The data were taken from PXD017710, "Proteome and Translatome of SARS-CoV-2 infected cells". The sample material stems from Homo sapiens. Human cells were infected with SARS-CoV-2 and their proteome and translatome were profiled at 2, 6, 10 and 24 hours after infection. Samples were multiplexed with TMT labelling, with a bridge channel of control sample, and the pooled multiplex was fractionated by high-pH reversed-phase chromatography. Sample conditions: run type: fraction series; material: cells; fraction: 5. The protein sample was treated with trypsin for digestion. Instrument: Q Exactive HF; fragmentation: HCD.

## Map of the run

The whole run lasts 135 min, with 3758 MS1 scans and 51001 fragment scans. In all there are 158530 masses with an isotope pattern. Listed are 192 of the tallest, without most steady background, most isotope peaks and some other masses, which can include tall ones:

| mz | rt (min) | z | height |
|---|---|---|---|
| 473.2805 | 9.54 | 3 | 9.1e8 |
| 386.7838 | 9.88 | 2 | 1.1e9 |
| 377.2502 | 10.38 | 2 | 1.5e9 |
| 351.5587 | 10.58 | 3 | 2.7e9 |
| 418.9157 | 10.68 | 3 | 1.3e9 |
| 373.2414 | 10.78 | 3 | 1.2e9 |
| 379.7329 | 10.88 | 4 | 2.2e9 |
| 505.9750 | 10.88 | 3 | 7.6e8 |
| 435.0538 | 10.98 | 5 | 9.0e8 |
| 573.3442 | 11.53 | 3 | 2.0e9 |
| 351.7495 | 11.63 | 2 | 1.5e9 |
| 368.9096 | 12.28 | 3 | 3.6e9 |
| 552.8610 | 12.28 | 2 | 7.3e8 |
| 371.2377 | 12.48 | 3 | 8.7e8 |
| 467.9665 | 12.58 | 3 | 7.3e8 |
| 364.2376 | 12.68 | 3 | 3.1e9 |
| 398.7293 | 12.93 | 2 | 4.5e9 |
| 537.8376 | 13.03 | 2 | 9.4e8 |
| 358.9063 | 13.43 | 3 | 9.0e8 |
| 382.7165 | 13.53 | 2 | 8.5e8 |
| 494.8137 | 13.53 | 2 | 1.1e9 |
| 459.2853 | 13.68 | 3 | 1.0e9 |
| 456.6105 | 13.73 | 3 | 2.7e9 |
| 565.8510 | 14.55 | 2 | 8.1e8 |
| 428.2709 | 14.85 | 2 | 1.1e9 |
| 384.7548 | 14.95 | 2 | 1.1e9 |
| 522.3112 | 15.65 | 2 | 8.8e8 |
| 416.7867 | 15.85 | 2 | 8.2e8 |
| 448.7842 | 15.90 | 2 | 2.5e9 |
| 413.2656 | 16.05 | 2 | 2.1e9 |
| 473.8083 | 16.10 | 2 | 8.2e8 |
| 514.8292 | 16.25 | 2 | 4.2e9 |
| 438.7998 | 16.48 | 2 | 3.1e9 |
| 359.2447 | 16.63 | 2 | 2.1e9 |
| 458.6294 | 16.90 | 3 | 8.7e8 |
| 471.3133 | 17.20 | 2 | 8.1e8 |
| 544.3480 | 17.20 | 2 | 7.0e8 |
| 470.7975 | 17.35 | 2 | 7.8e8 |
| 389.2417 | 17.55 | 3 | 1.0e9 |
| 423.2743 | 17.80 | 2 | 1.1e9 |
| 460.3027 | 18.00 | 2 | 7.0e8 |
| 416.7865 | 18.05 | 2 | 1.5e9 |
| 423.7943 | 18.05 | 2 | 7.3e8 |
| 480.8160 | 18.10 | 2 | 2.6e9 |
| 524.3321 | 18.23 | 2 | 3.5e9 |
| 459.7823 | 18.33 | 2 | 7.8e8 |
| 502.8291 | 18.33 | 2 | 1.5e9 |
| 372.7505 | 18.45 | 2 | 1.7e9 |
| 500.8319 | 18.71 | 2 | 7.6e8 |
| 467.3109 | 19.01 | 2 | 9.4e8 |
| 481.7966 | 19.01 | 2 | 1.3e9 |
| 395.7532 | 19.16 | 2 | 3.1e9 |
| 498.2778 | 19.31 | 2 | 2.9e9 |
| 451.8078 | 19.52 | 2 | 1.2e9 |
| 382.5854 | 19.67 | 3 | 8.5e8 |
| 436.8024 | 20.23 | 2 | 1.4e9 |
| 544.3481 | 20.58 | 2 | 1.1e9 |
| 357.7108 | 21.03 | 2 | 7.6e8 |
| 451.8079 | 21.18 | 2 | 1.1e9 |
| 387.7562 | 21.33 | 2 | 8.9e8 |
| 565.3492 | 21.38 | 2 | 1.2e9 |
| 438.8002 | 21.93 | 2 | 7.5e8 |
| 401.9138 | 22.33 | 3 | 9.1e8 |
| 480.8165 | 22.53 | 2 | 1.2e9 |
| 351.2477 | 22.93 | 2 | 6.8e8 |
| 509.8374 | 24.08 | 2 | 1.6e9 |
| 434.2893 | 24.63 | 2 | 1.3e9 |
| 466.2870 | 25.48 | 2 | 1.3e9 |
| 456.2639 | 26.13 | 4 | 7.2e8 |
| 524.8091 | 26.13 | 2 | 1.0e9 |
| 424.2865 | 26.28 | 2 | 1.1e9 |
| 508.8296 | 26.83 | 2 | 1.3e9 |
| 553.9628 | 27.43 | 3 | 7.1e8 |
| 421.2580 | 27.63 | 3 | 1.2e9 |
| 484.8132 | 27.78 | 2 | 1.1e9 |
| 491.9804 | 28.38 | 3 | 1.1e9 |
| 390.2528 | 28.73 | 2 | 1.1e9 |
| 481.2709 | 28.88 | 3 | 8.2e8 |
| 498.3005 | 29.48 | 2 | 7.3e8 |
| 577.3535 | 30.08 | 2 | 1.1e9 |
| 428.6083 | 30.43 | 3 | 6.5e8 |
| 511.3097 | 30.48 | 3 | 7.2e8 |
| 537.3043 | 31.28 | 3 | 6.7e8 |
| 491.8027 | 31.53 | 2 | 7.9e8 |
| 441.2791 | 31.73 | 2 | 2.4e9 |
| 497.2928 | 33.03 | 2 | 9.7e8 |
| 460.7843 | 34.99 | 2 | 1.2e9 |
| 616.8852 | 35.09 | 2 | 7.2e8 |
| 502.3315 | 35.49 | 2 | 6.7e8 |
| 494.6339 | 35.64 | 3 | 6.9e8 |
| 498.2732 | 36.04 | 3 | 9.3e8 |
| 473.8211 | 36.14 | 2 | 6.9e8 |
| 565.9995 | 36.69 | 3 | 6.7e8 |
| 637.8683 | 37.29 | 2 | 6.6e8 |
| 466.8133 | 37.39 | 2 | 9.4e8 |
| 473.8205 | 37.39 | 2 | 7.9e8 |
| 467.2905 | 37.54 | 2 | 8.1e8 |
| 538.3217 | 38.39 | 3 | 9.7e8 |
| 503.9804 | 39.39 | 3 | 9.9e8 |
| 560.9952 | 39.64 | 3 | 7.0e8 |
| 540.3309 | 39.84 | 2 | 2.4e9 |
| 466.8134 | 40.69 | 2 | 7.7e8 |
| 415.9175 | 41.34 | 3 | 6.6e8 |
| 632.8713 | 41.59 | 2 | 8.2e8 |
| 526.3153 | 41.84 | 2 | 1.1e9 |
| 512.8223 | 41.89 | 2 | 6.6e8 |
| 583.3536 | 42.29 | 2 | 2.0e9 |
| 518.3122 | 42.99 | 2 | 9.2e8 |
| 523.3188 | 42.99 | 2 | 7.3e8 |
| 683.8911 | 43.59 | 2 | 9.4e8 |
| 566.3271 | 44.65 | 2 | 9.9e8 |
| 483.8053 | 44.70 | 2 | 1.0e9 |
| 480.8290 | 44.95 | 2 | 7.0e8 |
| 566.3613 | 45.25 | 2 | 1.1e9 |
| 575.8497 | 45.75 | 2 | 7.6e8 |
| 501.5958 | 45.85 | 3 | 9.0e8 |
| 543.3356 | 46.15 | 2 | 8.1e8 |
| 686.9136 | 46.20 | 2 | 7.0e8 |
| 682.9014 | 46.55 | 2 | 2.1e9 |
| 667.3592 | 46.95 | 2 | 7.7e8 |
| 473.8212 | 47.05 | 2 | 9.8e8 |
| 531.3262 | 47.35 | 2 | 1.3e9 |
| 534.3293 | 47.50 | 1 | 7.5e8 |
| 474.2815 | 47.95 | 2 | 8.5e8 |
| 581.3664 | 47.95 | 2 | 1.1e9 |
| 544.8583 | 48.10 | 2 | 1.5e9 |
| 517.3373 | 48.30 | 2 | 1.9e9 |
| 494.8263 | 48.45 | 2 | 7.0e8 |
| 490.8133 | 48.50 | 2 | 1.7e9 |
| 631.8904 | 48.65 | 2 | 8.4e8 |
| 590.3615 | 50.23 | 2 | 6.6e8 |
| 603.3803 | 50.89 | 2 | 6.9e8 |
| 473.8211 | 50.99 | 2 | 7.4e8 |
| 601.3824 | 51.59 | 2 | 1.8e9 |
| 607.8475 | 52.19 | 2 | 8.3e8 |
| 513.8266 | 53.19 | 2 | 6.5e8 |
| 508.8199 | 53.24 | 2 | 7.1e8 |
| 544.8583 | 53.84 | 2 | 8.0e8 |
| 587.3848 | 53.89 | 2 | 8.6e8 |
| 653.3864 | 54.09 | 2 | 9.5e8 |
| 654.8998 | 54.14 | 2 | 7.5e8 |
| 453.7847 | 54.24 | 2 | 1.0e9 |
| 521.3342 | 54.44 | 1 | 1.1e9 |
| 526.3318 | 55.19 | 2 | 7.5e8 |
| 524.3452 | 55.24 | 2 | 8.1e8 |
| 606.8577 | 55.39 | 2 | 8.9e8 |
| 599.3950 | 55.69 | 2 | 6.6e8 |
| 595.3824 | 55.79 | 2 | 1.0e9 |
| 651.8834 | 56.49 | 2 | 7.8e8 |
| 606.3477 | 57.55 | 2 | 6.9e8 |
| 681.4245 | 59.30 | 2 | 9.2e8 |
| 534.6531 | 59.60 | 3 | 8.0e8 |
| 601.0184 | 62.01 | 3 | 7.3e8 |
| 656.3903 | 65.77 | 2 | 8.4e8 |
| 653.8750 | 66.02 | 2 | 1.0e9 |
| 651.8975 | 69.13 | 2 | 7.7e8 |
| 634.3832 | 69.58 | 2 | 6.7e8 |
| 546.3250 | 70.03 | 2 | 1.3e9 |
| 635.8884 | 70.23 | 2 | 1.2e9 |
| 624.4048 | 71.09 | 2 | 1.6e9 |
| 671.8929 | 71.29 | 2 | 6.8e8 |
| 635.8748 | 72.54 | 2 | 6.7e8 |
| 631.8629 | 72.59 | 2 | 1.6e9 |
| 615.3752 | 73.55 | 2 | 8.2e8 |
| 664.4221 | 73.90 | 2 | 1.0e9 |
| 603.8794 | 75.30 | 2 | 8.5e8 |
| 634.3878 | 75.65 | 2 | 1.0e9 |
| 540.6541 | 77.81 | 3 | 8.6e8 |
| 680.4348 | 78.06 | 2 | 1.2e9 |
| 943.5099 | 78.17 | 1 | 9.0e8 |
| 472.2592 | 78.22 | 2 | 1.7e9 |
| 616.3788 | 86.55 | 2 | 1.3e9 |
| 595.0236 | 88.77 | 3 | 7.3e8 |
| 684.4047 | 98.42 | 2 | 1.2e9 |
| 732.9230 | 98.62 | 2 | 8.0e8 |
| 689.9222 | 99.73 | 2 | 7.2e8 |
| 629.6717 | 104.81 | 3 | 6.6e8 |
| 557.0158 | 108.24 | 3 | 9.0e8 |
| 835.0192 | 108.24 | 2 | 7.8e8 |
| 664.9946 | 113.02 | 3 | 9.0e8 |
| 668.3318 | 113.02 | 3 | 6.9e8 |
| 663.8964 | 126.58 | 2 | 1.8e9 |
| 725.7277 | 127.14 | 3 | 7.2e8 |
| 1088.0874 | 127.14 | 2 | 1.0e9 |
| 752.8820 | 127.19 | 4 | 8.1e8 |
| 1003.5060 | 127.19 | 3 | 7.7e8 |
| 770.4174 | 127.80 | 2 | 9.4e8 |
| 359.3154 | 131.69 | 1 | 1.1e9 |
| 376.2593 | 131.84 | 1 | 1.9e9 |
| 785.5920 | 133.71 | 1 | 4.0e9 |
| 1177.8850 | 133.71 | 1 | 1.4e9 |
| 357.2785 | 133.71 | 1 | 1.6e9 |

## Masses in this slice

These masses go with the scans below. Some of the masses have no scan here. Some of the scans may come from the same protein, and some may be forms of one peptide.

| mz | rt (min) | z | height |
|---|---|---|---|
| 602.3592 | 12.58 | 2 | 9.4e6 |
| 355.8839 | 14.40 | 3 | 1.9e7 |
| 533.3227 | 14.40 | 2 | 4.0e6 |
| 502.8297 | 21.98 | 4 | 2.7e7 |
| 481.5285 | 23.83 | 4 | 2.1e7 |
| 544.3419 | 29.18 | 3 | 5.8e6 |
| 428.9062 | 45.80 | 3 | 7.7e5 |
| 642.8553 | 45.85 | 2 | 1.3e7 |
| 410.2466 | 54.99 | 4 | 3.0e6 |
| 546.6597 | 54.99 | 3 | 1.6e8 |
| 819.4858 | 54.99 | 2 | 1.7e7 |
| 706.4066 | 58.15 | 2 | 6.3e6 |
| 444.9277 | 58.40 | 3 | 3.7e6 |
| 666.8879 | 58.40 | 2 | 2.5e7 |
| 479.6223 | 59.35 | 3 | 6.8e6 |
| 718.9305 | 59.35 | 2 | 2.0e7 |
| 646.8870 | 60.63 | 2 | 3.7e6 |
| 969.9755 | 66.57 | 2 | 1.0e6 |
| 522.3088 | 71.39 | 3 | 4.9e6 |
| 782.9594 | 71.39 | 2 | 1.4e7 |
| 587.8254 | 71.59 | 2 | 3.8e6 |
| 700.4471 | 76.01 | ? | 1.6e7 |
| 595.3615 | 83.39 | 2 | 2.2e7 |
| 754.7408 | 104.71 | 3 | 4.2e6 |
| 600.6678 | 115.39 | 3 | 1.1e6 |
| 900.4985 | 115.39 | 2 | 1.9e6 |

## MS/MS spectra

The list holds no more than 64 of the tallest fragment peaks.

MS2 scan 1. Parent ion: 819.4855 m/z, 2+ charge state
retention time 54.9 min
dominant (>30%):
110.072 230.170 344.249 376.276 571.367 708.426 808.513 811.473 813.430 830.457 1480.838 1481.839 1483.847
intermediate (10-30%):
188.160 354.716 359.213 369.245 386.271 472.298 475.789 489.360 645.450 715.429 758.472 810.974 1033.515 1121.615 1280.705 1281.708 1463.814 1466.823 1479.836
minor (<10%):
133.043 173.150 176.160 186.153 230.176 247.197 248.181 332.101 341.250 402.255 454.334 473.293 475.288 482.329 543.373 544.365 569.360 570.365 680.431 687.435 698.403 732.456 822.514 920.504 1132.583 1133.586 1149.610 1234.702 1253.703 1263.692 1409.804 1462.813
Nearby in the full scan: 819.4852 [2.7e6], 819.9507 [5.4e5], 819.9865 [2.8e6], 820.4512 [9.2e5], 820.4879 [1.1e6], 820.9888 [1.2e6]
Call: [TMT6plex]-RLSEDYGVLK[TMT6plex], probability 0.99
Assigned peaks: whole tag = 230.17 | b5 = 830.46 | y1 = 376.28 | b5-NH3 = 813.43 | y5 = 808.51 | y2 = 489.36 | b1 = 386.27 | b4 = 715.43 | precursor-NH3^2+ = 810.97 | a8 = 1121.62 | b7-NH3 = 1033.52 | y4 = 645.45 | b4-NH3 = 698.40 | a4 = 687.44 | b2-NH3 = 482.33 | b8-NH3 isotope = 1133.59 | b3-NH3 = 569.36 | b8 = 1149.61 | b8-NH3 = 1132.58

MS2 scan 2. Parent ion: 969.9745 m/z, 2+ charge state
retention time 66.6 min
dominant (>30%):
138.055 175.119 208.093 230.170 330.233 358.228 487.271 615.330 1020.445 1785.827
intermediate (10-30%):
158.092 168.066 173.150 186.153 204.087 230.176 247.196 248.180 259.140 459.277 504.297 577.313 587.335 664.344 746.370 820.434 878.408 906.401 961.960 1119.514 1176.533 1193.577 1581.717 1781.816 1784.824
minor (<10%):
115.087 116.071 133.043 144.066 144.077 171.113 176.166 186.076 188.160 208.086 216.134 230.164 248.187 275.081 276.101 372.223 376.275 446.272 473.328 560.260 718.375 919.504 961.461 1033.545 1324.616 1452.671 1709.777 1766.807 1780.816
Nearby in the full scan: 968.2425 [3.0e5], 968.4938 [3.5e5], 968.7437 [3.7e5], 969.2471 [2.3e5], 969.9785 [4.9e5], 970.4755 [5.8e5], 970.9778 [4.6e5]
Call: [TMT6plex]-QEQMC[Carbamidomethyl]NVGVSMGLTR, probability 0.99
Assigned peaks: whole tag = 230.17 | b1 = 358.23 | b3 = 615.33 | b2 = 487.27 | b6 = 1020.45 | y1 = 175.12 | a1 = 330.23 | b5 = 906.40 | y8 = 820.43 | b8 = 1176.53 | a2 = 459.28 | b4 = 746.37 | y2-NH3 = 259.14 | a5 = 878.41 | a3 = 587.34 | y11 = 1193.58 | b7 = 1119.51 | y1-NH3 = 158.09 | y6 = 664.34 | y14 = 1581.72 | precursor-NH3^2+ isotope = 961.96 | y5 = 577.31 | int SMG = 276.10 | y12 = 1324.62 | y4 = 446.27 | y10 = 1033.55 | imm C(cam) = 133.04 | y13 = 1452.67 | precursor-NH3^2+ = 961.46 | int C[Carbamidomethyl]N = 275.08 | y9 = 919.50 | int GL = 171.11 | a4 = 718.38 | y3-NH3 = 372.22

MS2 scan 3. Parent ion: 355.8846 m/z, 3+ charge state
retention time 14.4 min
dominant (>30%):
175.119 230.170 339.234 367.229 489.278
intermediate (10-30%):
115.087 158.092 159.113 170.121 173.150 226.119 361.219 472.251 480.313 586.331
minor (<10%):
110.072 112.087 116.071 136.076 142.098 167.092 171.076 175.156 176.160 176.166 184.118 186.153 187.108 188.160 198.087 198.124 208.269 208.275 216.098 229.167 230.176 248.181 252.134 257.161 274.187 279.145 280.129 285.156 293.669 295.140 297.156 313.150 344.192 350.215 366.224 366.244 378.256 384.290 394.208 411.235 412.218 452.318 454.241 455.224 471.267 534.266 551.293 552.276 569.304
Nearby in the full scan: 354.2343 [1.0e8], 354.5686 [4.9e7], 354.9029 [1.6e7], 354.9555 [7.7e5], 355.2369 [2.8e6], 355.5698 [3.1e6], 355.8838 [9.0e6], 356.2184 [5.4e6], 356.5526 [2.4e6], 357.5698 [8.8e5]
Call: [TMT6plex]-HLPQSVR, probability 0.99
Assigned peaks: whole tag = 230.17 | b1 = 367.23 | a1 = 339.23 | y1 = 175.12 | y4 = 489.28 | y3 = 361.22 | y5 = 586.33 | y4-NH3 = 472.25 | b2 = 480.31 | int PQ = 226.12 | y1-NH3 = 158.09 | int SV-CO = 159.11 | b1^2+ = 184.12 | imm H = 110.07 | y4-H2O = 471.27 | int PQS = 313.15 | y2 = 274.19 | y5^2+ = 293.67 | int PQ-CO = 198.12 | y2-NH3 = 257.16 | a2 = 452.32 | int SV = 187.11 | y5-NH3^2+ = 285.16 | int QS-H2O = 198.09 | int PQS-H2O = 295.14 | y6^2+ = 350.22 | imm R-NH3 = 112.09 | y3-NH3 = 344.19 | y5-NH3 = 569.30 | int QS = 216.10 | int PQSV = 412.22

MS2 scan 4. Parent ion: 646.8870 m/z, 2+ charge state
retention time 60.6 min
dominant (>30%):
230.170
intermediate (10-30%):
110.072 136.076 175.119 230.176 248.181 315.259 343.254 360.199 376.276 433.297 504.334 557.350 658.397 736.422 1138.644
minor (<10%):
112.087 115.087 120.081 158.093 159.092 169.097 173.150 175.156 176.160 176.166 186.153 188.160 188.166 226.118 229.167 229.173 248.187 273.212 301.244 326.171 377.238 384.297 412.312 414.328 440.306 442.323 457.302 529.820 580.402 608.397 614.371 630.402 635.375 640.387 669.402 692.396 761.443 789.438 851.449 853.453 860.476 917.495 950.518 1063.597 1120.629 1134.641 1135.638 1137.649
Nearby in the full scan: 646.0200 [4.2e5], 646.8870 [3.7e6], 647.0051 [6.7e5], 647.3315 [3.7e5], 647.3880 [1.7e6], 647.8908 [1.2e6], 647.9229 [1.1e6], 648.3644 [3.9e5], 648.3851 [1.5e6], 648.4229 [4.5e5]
Call: [TMT6plex]-LVDTMAGK[TMT6plex], probability 0.99
Assigned peaks: whole tag = 230.17 | b3 = 557.35 | b1 = 343.25 | y1 = 376.28 | a1 = 315.26 | y2 = 433.30 | y3 = 504.33 | y5 = 736.42 | y5-NH3^2+ = 360.20 | b4 = 658.40 | b2 = 442.32 | y6 = 851.45 | b5 = 789.44 | y4 = 635.38 | y7 = 950.52 | b6 = 860.48 | a5 = 761.44 | a2 = 414.33 | b7 = 917.50 | a4 = 630.40 | b4-H2O = 640.39

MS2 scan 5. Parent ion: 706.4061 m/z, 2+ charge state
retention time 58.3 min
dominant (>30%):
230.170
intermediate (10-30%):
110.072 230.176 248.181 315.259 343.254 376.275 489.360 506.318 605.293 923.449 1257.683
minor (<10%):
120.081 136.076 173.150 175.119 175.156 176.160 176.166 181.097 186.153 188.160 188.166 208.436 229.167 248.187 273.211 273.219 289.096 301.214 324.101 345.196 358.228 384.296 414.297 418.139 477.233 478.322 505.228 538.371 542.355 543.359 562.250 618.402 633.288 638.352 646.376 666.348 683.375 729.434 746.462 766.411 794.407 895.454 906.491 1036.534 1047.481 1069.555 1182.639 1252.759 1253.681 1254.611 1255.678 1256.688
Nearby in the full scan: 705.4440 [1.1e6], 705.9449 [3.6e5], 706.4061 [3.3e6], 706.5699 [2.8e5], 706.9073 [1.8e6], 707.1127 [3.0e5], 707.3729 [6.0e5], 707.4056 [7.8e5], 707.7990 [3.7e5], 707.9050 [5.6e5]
Call: [TMT6plex]-LYC[Carbamidomethyl]QELK[TMT6plex], probability 0.99
Assigned peaks: whole tag = 230.17 | y1 = 376.28 | b1 = 343.25 | a1 = 315.26 | y2 = 489.36 | b5 = 923.45 | b2 = 506.32 | b4 = 794.41 | y6 = 1069.56 | b3 = 666.35 | a5 = 895.45 | y5 = 906.49 | y3 = 618.40 | imm Y = 136.08 | a4 = 766.41 | y4 = 746.46 | a2 = 478.32 | a3 = 638.35 | b6 = 1036.53 | y4-NH3 = 729.43 | int C[Carbamidomethyl]QE = 418.14

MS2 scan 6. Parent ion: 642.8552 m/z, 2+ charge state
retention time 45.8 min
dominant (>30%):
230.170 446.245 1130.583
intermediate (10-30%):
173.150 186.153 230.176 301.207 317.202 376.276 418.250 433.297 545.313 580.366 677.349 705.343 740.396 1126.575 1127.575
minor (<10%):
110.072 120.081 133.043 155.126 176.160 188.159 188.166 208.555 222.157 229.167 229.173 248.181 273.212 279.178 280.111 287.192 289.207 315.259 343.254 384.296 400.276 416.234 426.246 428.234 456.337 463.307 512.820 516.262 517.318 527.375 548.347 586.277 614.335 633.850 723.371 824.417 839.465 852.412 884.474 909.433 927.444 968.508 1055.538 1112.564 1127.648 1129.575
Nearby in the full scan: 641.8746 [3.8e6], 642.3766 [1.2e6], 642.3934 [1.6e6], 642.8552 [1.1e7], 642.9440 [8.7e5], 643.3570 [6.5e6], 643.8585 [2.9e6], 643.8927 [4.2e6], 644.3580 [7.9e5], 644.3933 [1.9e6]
Call: [TMT6plex]-SEVC[Carbamidomethyl]FGK[TMT6plex], probability 0.99
Assigned peaks: whole tag = 230.17 | b2 = 446.25 | y2 = 433.30 | y4 = 740.40 | a2 = 418.25 | b3 = 545.31 | b4 = 705.34 | y3 = 580.37 | b1 = 317.20 | y1 = 376.28 | a4 = 677.35 | y5 = 839.47 | a1 = 289.21 | a3 = 517.32 | b5 = 852.41 | a5 = 824.42 | y6 = 968.51 | b6 = 909.43 | b2-H2O = 428.23 | imm F = 120.08 | imm C(cam) = 133.04 | precursor-H2O^2+ = 633.85 | y4-NH3 = 723.37

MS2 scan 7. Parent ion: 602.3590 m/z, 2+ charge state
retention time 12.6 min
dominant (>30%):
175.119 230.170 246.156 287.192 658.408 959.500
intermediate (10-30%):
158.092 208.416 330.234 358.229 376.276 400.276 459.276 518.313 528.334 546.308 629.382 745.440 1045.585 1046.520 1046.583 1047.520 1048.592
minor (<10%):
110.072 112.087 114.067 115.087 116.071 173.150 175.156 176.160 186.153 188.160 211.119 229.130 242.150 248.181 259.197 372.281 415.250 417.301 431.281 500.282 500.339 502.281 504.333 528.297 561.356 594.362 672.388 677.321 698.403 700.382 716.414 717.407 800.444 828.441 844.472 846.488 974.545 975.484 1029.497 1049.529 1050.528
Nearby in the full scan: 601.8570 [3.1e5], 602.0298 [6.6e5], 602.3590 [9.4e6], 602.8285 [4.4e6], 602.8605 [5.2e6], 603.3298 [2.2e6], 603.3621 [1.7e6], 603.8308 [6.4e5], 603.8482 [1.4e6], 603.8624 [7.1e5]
Call: [TMT6plex]-GATSPGQK[TMT6plex], probability 0.99
Assigned peaks: whole tag = 230.17 | y4 = 658.41 | b1 = 287.19 | b4 = 546.31 | y1 = 376.28 | b3 = 459.28 | b2 = 358.23 | y5 = 745.44 | a4 = 518.31 | a2 = 330.23 | y3 = 561.36 | a1 = 259.20 | a3 = 431.28 | b7 = 828.44 | b4-H2O = 528.30 | y2 = 504.33 | a7 = 800.44 | b6 = 700.38 | y6 = 846.49 | a6 = 672.39

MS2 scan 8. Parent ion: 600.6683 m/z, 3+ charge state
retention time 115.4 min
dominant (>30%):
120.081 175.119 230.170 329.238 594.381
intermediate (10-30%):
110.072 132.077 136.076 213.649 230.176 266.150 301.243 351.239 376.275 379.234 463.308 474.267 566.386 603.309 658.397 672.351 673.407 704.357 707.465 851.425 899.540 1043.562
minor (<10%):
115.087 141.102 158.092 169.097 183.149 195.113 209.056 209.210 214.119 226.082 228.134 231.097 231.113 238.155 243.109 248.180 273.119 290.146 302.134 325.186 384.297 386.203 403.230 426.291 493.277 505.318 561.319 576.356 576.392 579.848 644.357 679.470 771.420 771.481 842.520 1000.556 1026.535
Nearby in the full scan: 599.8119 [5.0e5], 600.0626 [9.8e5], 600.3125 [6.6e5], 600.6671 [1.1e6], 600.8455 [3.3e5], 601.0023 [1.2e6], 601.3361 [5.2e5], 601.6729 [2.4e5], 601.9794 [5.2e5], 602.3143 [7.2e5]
Call: [TMT6plex]-VPPAINQFTQ[Deamidated]ALDR, probability 0.99
Assigned peaks: b1 = 329.24 | b4 = 594.38 | whole tag = 230.17 | imm F = 120.08 | y1 = 175.12 | y6 = 704.36 | a1 = 301.24 | y4 = 474.27 | int PPA = 266.15 | y7 = 851.43 | a4 = 566.39 | b5 = 707.47 | int PPAI = 379.23 | y5 = 603.31 | y2-NH3 = 273.12 | int TQ[Deamidated]A = 302.13 | int PP = 195.11 | b2 = 426.29 | int NQ = 243.11 | int TQ[Deamidated] = 231.10 | int PPAIN = 493.28 | y1-NH3 = 158.09 | int PA = 169.10 | a5 = 679.47 | int IN = 228.13 | int PA-CO = 141.10 | y2 = 290.15 | y3 = 403.23 | y3-NH3 = 386.20

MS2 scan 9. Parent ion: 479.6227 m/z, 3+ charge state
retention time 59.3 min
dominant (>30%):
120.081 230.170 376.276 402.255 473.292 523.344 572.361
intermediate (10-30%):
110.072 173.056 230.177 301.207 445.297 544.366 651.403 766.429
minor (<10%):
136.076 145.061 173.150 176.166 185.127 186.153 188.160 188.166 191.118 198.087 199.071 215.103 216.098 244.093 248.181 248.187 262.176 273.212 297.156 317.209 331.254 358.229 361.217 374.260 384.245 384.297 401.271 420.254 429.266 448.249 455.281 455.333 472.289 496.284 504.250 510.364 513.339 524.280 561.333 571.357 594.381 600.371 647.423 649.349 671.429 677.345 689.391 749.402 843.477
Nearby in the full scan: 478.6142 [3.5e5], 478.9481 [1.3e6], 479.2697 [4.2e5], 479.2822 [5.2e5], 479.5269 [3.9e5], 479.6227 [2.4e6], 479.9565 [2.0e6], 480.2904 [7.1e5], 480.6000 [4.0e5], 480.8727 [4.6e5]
Call: [TMT6plex]-ATAVVDGAFK[TMT6plex], probability 0.99
Assigned peaks: b3 = 473.29 | b4 = 572.36 | y1 = 376.28 | y2 = 523.34 | imm F = 120.08 | b2 = 402.26 | whole tag = 230.17 | a3 = 445.30 | a4 = 544.37 | y4 = 651.40 | int DG = 173.06 | y5 = 766.43 | b1 = 301.21 | b3-H2O = 455.28 | y3 = 594.38 | int DG-CO = 145.06 | b5 = 671.43 | a1 = 273.21 | a2 = 374.26 | int DGA = 244.09 | b2-H2O = 384.25 | int VD = 215.10 | y2^2+ = 262.18 | y5-NH3 = 749.40 | b7 = 843.48

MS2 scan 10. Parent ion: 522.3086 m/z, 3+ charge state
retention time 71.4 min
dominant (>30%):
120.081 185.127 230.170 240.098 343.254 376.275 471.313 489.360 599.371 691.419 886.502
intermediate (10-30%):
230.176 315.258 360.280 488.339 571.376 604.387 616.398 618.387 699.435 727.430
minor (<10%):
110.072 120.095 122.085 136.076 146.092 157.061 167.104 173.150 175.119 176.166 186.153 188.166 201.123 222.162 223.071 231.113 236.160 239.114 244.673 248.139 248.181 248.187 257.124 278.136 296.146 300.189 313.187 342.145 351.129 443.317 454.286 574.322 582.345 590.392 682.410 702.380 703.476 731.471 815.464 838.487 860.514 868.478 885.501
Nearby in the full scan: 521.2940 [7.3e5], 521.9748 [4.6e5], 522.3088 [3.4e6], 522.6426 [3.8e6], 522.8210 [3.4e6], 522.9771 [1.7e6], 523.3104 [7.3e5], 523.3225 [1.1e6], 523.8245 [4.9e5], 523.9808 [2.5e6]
Call: [TMT6plex]-IQQQFSDLK[TMT6plex], probability 0.99
Assigned peaks: imm F = 120.08 | b2 = 471.31 | b1 = 343.25 | whole tag = 230.17 | y1 = 376.28 | y2 = 489.36 | b3 = 599.37 | y4 = 691.42 | b4 = 727.43 | a1 = 315.26 | y3 = 604.39 | a3 = 571.38 | a4 = 699.44 | b2-NH3 = 454.29 | y5 = 838.49 | a2 = 443.32 | b3-NH3 = 582.35 | int QQ = 257.12

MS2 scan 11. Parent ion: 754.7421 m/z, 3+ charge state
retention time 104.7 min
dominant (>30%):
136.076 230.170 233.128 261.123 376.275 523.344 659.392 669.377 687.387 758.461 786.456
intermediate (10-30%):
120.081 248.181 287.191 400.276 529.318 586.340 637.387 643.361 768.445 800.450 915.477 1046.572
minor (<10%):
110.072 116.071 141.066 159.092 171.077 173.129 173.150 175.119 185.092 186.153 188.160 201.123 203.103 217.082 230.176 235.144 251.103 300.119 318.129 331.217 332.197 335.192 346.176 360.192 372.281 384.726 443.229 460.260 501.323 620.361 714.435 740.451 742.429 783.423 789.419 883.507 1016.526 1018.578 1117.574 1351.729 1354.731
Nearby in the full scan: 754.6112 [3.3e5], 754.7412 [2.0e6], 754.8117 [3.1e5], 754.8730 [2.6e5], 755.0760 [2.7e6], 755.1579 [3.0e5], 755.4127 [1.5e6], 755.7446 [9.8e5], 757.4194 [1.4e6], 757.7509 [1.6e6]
Call: [TMT6plex]-GIEGTVPYVTTDYNFK[TMT6plex], probability 0.99
Assigned peaks: b5 = 687.39 | b6 = 786.46 | int PY-CO = 233.13 | whole tag = 230.17 | int PY = 261.12 | y1 = 376.28 | a5 = 659.39 | b5-H2O = 669.38 | y2 = 523.34 | imm Y = 136.08 | a6 = 758.46 | y3 = 637.39 | b4 = 586.34 | y4 = 800.45 | b3 = 529.32 | b6-H2O = 768.45 | b2 = 400.28 | y5 = 915.48 | b8 = 1046.57 | imm F = 120.08 | b1 = 287.19 | int VPY = 360.19 | a2 = 372.28 | int TT-H2O = 185.09 | y7 = 1117.57 | y6 = 1016.53 | int TV = 201.12 | a8 = 1018.58 | y3-NH3 = 620.36 | int TTD-H2O = 300.12 | a3 = 501.32 | b7 = 883.51 | int TTD = 318.13 | int TT = 203.10 | int TD = 217.08 | int TV-CO = 173.13 | y4-NH3 = 783.42

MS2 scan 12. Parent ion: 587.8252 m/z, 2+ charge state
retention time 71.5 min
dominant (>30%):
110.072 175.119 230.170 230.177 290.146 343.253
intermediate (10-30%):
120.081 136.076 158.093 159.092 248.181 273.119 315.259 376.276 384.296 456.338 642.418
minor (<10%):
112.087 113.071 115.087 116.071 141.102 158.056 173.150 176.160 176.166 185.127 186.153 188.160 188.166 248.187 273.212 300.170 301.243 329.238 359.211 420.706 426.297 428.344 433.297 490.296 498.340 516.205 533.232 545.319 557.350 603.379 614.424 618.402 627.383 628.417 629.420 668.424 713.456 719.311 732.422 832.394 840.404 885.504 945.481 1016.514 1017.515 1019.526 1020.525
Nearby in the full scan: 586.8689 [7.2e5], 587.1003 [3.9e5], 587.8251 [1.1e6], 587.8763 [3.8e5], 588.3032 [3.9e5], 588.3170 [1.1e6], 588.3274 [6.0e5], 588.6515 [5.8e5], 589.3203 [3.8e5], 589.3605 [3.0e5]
Call: [TMT6plex]-LLWAGDDR, probability 0.99
Assigned peaks: whole tag = 230.17 | y1 = 175.12 | y2 = 290.15 | b1 = 343.25 | b2 = 456.34 | a1 = 315.26 | y1-NH3 = 158.09 | imm W = 159.09 | b3 = 642.42 | y2-NH3 = 273.12 | imm R-NH3 = 112.09 | y7 = 832.39 | b6 = 885.50 | y6 = 719.31 | b4 = 713.46 | a3 = 614.42 | a2 = 428.34 | y5 = 533.23 | y5-NH3 = 516.21

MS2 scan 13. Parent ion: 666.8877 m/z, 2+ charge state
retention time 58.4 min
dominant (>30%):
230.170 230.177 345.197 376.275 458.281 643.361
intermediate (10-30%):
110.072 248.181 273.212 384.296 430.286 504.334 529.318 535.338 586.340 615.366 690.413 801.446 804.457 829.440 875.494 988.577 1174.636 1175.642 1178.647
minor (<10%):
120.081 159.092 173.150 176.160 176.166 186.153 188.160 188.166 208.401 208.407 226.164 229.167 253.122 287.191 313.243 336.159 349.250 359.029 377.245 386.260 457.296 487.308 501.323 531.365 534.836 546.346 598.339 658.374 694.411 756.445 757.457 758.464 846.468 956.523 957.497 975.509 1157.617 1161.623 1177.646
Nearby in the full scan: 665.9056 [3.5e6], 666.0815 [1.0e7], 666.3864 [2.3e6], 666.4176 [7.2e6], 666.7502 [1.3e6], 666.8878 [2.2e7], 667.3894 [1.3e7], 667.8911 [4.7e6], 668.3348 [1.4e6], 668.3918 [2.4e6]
Call: [TMT6plex]-DIANWQK[TMT6plex], probability 0.99
Assigned peaks: b1 = 345.20 | whole tag = 230.17 | b4 = 643.36 | y1 = 376.28 | b2 = 458.28 | y2 = 504.33 | b3 = 529.32 | a2 = 430.29 | y3 = 690.41 | y4 = 804.46 | a5 = 801.45 | b5 = 829.44 | y5 = 875.49 | a4 = 615.37 | y6 = 988.58 | y2-NH3 = 487.31 | a3 = 501.32 | b6 = 957.50 | imm W = 159.09 | precursor-NH3^2+ = 658.37

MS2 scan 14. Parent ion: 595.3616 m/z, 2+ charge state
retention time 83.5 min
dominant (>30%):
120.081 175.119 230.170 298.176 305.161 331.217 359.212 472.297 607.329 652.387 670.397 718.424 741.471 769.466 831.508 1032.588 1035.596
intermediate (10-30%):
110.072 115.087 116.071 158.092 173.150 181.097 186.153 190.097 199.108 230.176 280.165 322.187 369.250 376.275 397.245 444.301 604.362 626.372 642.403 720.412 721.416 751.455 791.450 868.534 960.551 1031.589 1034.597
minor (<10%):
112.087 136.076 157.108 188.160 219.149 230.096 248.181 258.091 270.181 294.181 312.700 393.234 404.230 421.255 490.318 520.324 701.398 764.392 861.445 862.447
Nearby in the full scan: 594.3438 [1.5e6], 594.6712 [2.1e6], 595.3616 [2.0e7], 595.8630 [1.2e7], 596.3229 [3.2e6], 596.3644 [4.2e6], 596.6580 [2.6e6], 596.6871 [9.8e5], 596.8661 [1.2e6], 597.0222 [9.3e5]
Call: [TMT6plex]-ELPTVVFR, probability 0.99
Assigned peaks: y1 = 175.12 | whole tag = 230.17 | b1 = 359.21 | b2 = 472.30 | b4 = 670.40 | imm F = 120.08 | y7 = 831.51 | y6 = 718.42 | b5 = 769.47 | a1 = 331.22 | y2-NH3 = 305.16 | b4-H2O = 652.39 | int PTV = 298.18 | a5 = 741.47 | y1-NH3 = 158.09 | int PTV-H2O = 280.17 | int PTVV = 397.25 | a2 = 444.30 | int PT-H2O = 181.10 | b6 = 868.53 | int PT = 199.11 | b5-H2O = 751.46 | y2 = 322.19 | a4 = 642.40 | y3-NH3 = 404.23 | imm R-NH3 = 112.09 | y3 = 421.26 | y4 = 520.32 | y6-NH3 = 701.40 | y1-H2O = 157.11

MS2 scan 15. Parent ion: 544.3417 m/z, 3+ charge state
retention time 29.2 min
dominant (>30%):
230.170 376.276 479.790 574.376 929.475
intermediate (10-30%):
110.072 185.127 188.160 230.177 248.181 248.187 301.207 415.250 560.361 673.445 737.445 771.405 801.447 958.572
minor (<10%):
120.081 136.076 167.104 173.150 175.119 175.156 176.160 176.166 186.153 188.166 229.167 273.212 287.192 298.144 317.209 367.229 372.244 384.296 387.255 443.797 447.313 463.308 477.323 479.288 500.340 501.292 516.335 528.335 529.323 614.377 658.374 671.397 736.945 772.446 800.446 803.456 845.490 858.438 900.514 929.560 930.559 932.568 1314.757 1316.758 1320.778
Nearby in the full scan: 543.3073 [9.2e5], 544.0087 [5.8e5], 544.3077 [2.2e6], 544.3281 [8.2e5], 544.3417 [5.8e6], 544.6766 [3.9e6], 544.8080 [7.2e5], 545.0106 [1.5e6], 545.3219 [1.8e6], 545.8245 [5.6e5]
Call: [TMT6plex]-AAGK[TMT6plex]GDVPTK[TMT6plex], probability 0.99
Assigned peaks: whole tag = 230.17 | b6^2+ = 479.79 | y3 = 574.38 | y1 = 376.28 | y4 = 673.45 | b1 = 301.21 | b6 = 958.57 | a1 = 273.21 | y6 = 845.49 | y2 = 477.32 | b7^2+ = 529.32 | b2 = 372.24

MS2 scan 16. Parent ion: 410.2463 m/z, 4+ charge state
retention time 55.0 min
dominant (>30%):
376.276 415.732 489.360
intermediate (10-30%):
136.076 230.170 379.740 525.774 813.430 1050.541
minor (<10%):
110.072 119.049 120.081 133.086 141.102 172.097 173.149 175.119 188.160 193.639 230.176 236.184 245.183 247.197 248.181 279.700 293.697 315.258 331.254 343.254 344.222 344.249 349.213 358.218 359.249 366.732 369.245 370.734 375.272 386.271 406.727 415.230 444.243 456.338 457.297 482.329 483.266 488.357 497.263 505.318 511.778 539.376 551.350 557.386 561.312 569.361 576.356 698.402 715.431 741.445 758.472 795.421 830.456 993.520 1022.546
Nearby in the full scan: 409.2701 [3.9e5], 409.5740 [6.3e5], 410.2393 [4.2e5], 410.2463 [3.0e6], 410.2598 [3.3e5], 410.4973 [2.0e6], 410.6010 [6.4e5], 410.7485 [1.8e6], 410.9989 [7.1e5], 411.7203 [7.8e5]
Same neutral mass as scan 1, in a different charge state and at about the same time. Recurring here: scan 1's b1, b4, b5, y1 and y2.
Call: [TMT6plex]-RLSEDYGVLK[TMT6plex], probability 0.99
Assigned peaks: b5^2+ = 415.73 | y1 = 376.28 | y2 = 489.36 | b7^2+ = 525.77 | whole tag = 230.17 | imm Y = 136.08 | b7 = 1050.54 | b5-NH3 = 813.43 | b6^2+ = 497.26 | b5 = 830.46 | b5-H2O^2+ = 406.73 | b3-NH3 = 569.36 | b4^2+ = 358.22 | a7 = 1022.55 | b2-NH3 = 482.33 | b4-NH3 = 698.40 | b1^2+ = 193.64 | y1-NH3 = 359.25 | b4 = 715.43 | b6 = 993.52 | y2^2+ = 245.18 | b3^2+ = 293.70 | b4-H2O^2+ = 349.21 | b1 = 386.27

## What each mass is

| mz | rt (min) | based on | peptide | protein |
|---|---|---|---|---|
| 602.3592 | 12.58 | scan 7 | [TMT6plex]-GATSPGQK[TMT6plex] | WDR43 |
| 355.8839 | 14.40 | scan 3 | [TMT6plex]-HLPQSVR | PRPF6 |
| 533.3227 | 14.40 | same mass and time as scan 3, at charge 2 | [TMT6plex]-HLPQSVR | PRPF6 |
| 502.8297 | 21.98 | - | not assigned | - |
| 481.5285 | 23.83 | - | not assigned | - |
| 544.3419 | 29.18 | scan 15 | [TMT6plex]-AAGK[TMT6plex]GDVPTK[TMT6plex] | RPL7A |
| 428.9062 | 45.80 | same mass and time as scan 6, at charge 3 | [TMT6plex]-SEVC[Carbamidomethyl]FGK[TMT6plex] | GNL3 |
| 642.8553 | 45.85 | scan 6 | [TMT6plex]-SEVC[Carbamidomethyl]FGK[TMT6plex] | GNL3 |
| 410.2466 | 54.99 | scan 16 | [TMT6plex]-RLSEDYGVLK[TMT6plex] | PRDX2 |
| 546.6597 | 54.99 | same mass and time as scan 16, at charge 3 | [TMT6plex]-RLSEDYGVLK[TMT6plex] | PRDX2 |
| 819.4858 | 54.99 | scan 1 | [TMT6plex]-RLSEDYGVLK[TMT6plex] | PRDX2 |
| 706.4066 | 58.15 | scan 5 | [TMT6plex]-LYC[Carbamidomethyl]QELK[TMT6plex] | GNL3 |
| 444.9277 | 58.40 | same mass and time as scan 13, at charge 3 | [TMT6plex]-DIANWQK[TMT6plex] | PRPF6 |
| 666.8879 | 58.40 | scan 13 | [TMT6plex]-DIANWQK[TMT6plex] | PRPF6 |
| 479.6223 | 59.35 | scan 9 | [TMT6plex]-ATAVVDGAFK[TMT6plex] | PRDX2 |
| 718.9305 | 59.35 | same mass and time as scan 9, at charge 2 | [TMT6plex]-ATAVVDGAFK[TMT6plex] | PRDX2 |
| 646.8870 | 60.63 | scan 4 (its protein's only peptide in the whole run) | [TMT6plex]-LVDTMAGK[TMT6plex] | MED23 (rests on one peptide) |
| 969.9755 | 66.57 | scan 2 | [TMT6plex]-QEQMC[Carbamidomethyl]NVGVSMGLTR | GNL3 |
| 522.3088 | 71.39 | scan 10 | [TMT6plex]-IQQQFSDLK[TMT6plex] | PRPF6 |
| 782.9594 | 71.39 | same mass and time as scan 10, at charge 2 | [TMT6plex]-IQQQFSDLK[TMT6plex] | PRPF6 |
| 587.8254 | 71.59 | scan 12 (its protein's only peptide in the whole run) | [TMT6plex]-LLWAGDDR | WDR13 (rests on one peptide) |
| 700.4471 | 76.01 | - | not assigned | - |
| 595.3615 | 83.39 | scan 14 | [TMT6plex]-ELPTVVFR | GNL3 |
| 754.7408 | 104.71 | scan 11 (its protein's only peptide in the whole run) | [TMT6plex]-GIEGTVPYVTTDYNFK[TMT6plex] | NOL9 (rests on one peptide) |
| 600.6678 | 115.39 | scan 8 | [TMT6plex]-VPPAINQFTQ[Deamidated]ALDR | RPL7A |
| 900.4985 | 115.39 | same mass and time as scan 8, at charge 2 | [TMT6plex]-VPPAINQFTQ[Deamidated]ALDR | RPL7A |

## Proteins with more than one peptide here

- Scans 1, 9 and 16: 2 peptides of Peroxiredoxin-2 (PRDX2, P32119). These scans cover residues 17-26 and 110-119 of its 198 residues.
- Scans 2, 5, 6 and 14: 4 peptides of Guanine nucleotide-binding protein-like 3 (GNL3, Q9BVP2). These scans cover residues 129-135, 198-205, 231-237 and 276-290 of its 549 residues.
- Scans 3, 10 and 13: 3 peptides of Pre-mRNA-processing factor 6 (PRPF6, O94906). These scans cover residues 138-146, 368-374 and 918-924 of its 941 residues.
- Scans 8 and 15: 2 peptides of Large ribosomal subunit protein eL8 (RPL7A, P62424). These scans cover residues 76-89 and 122-131 of its 266 residues.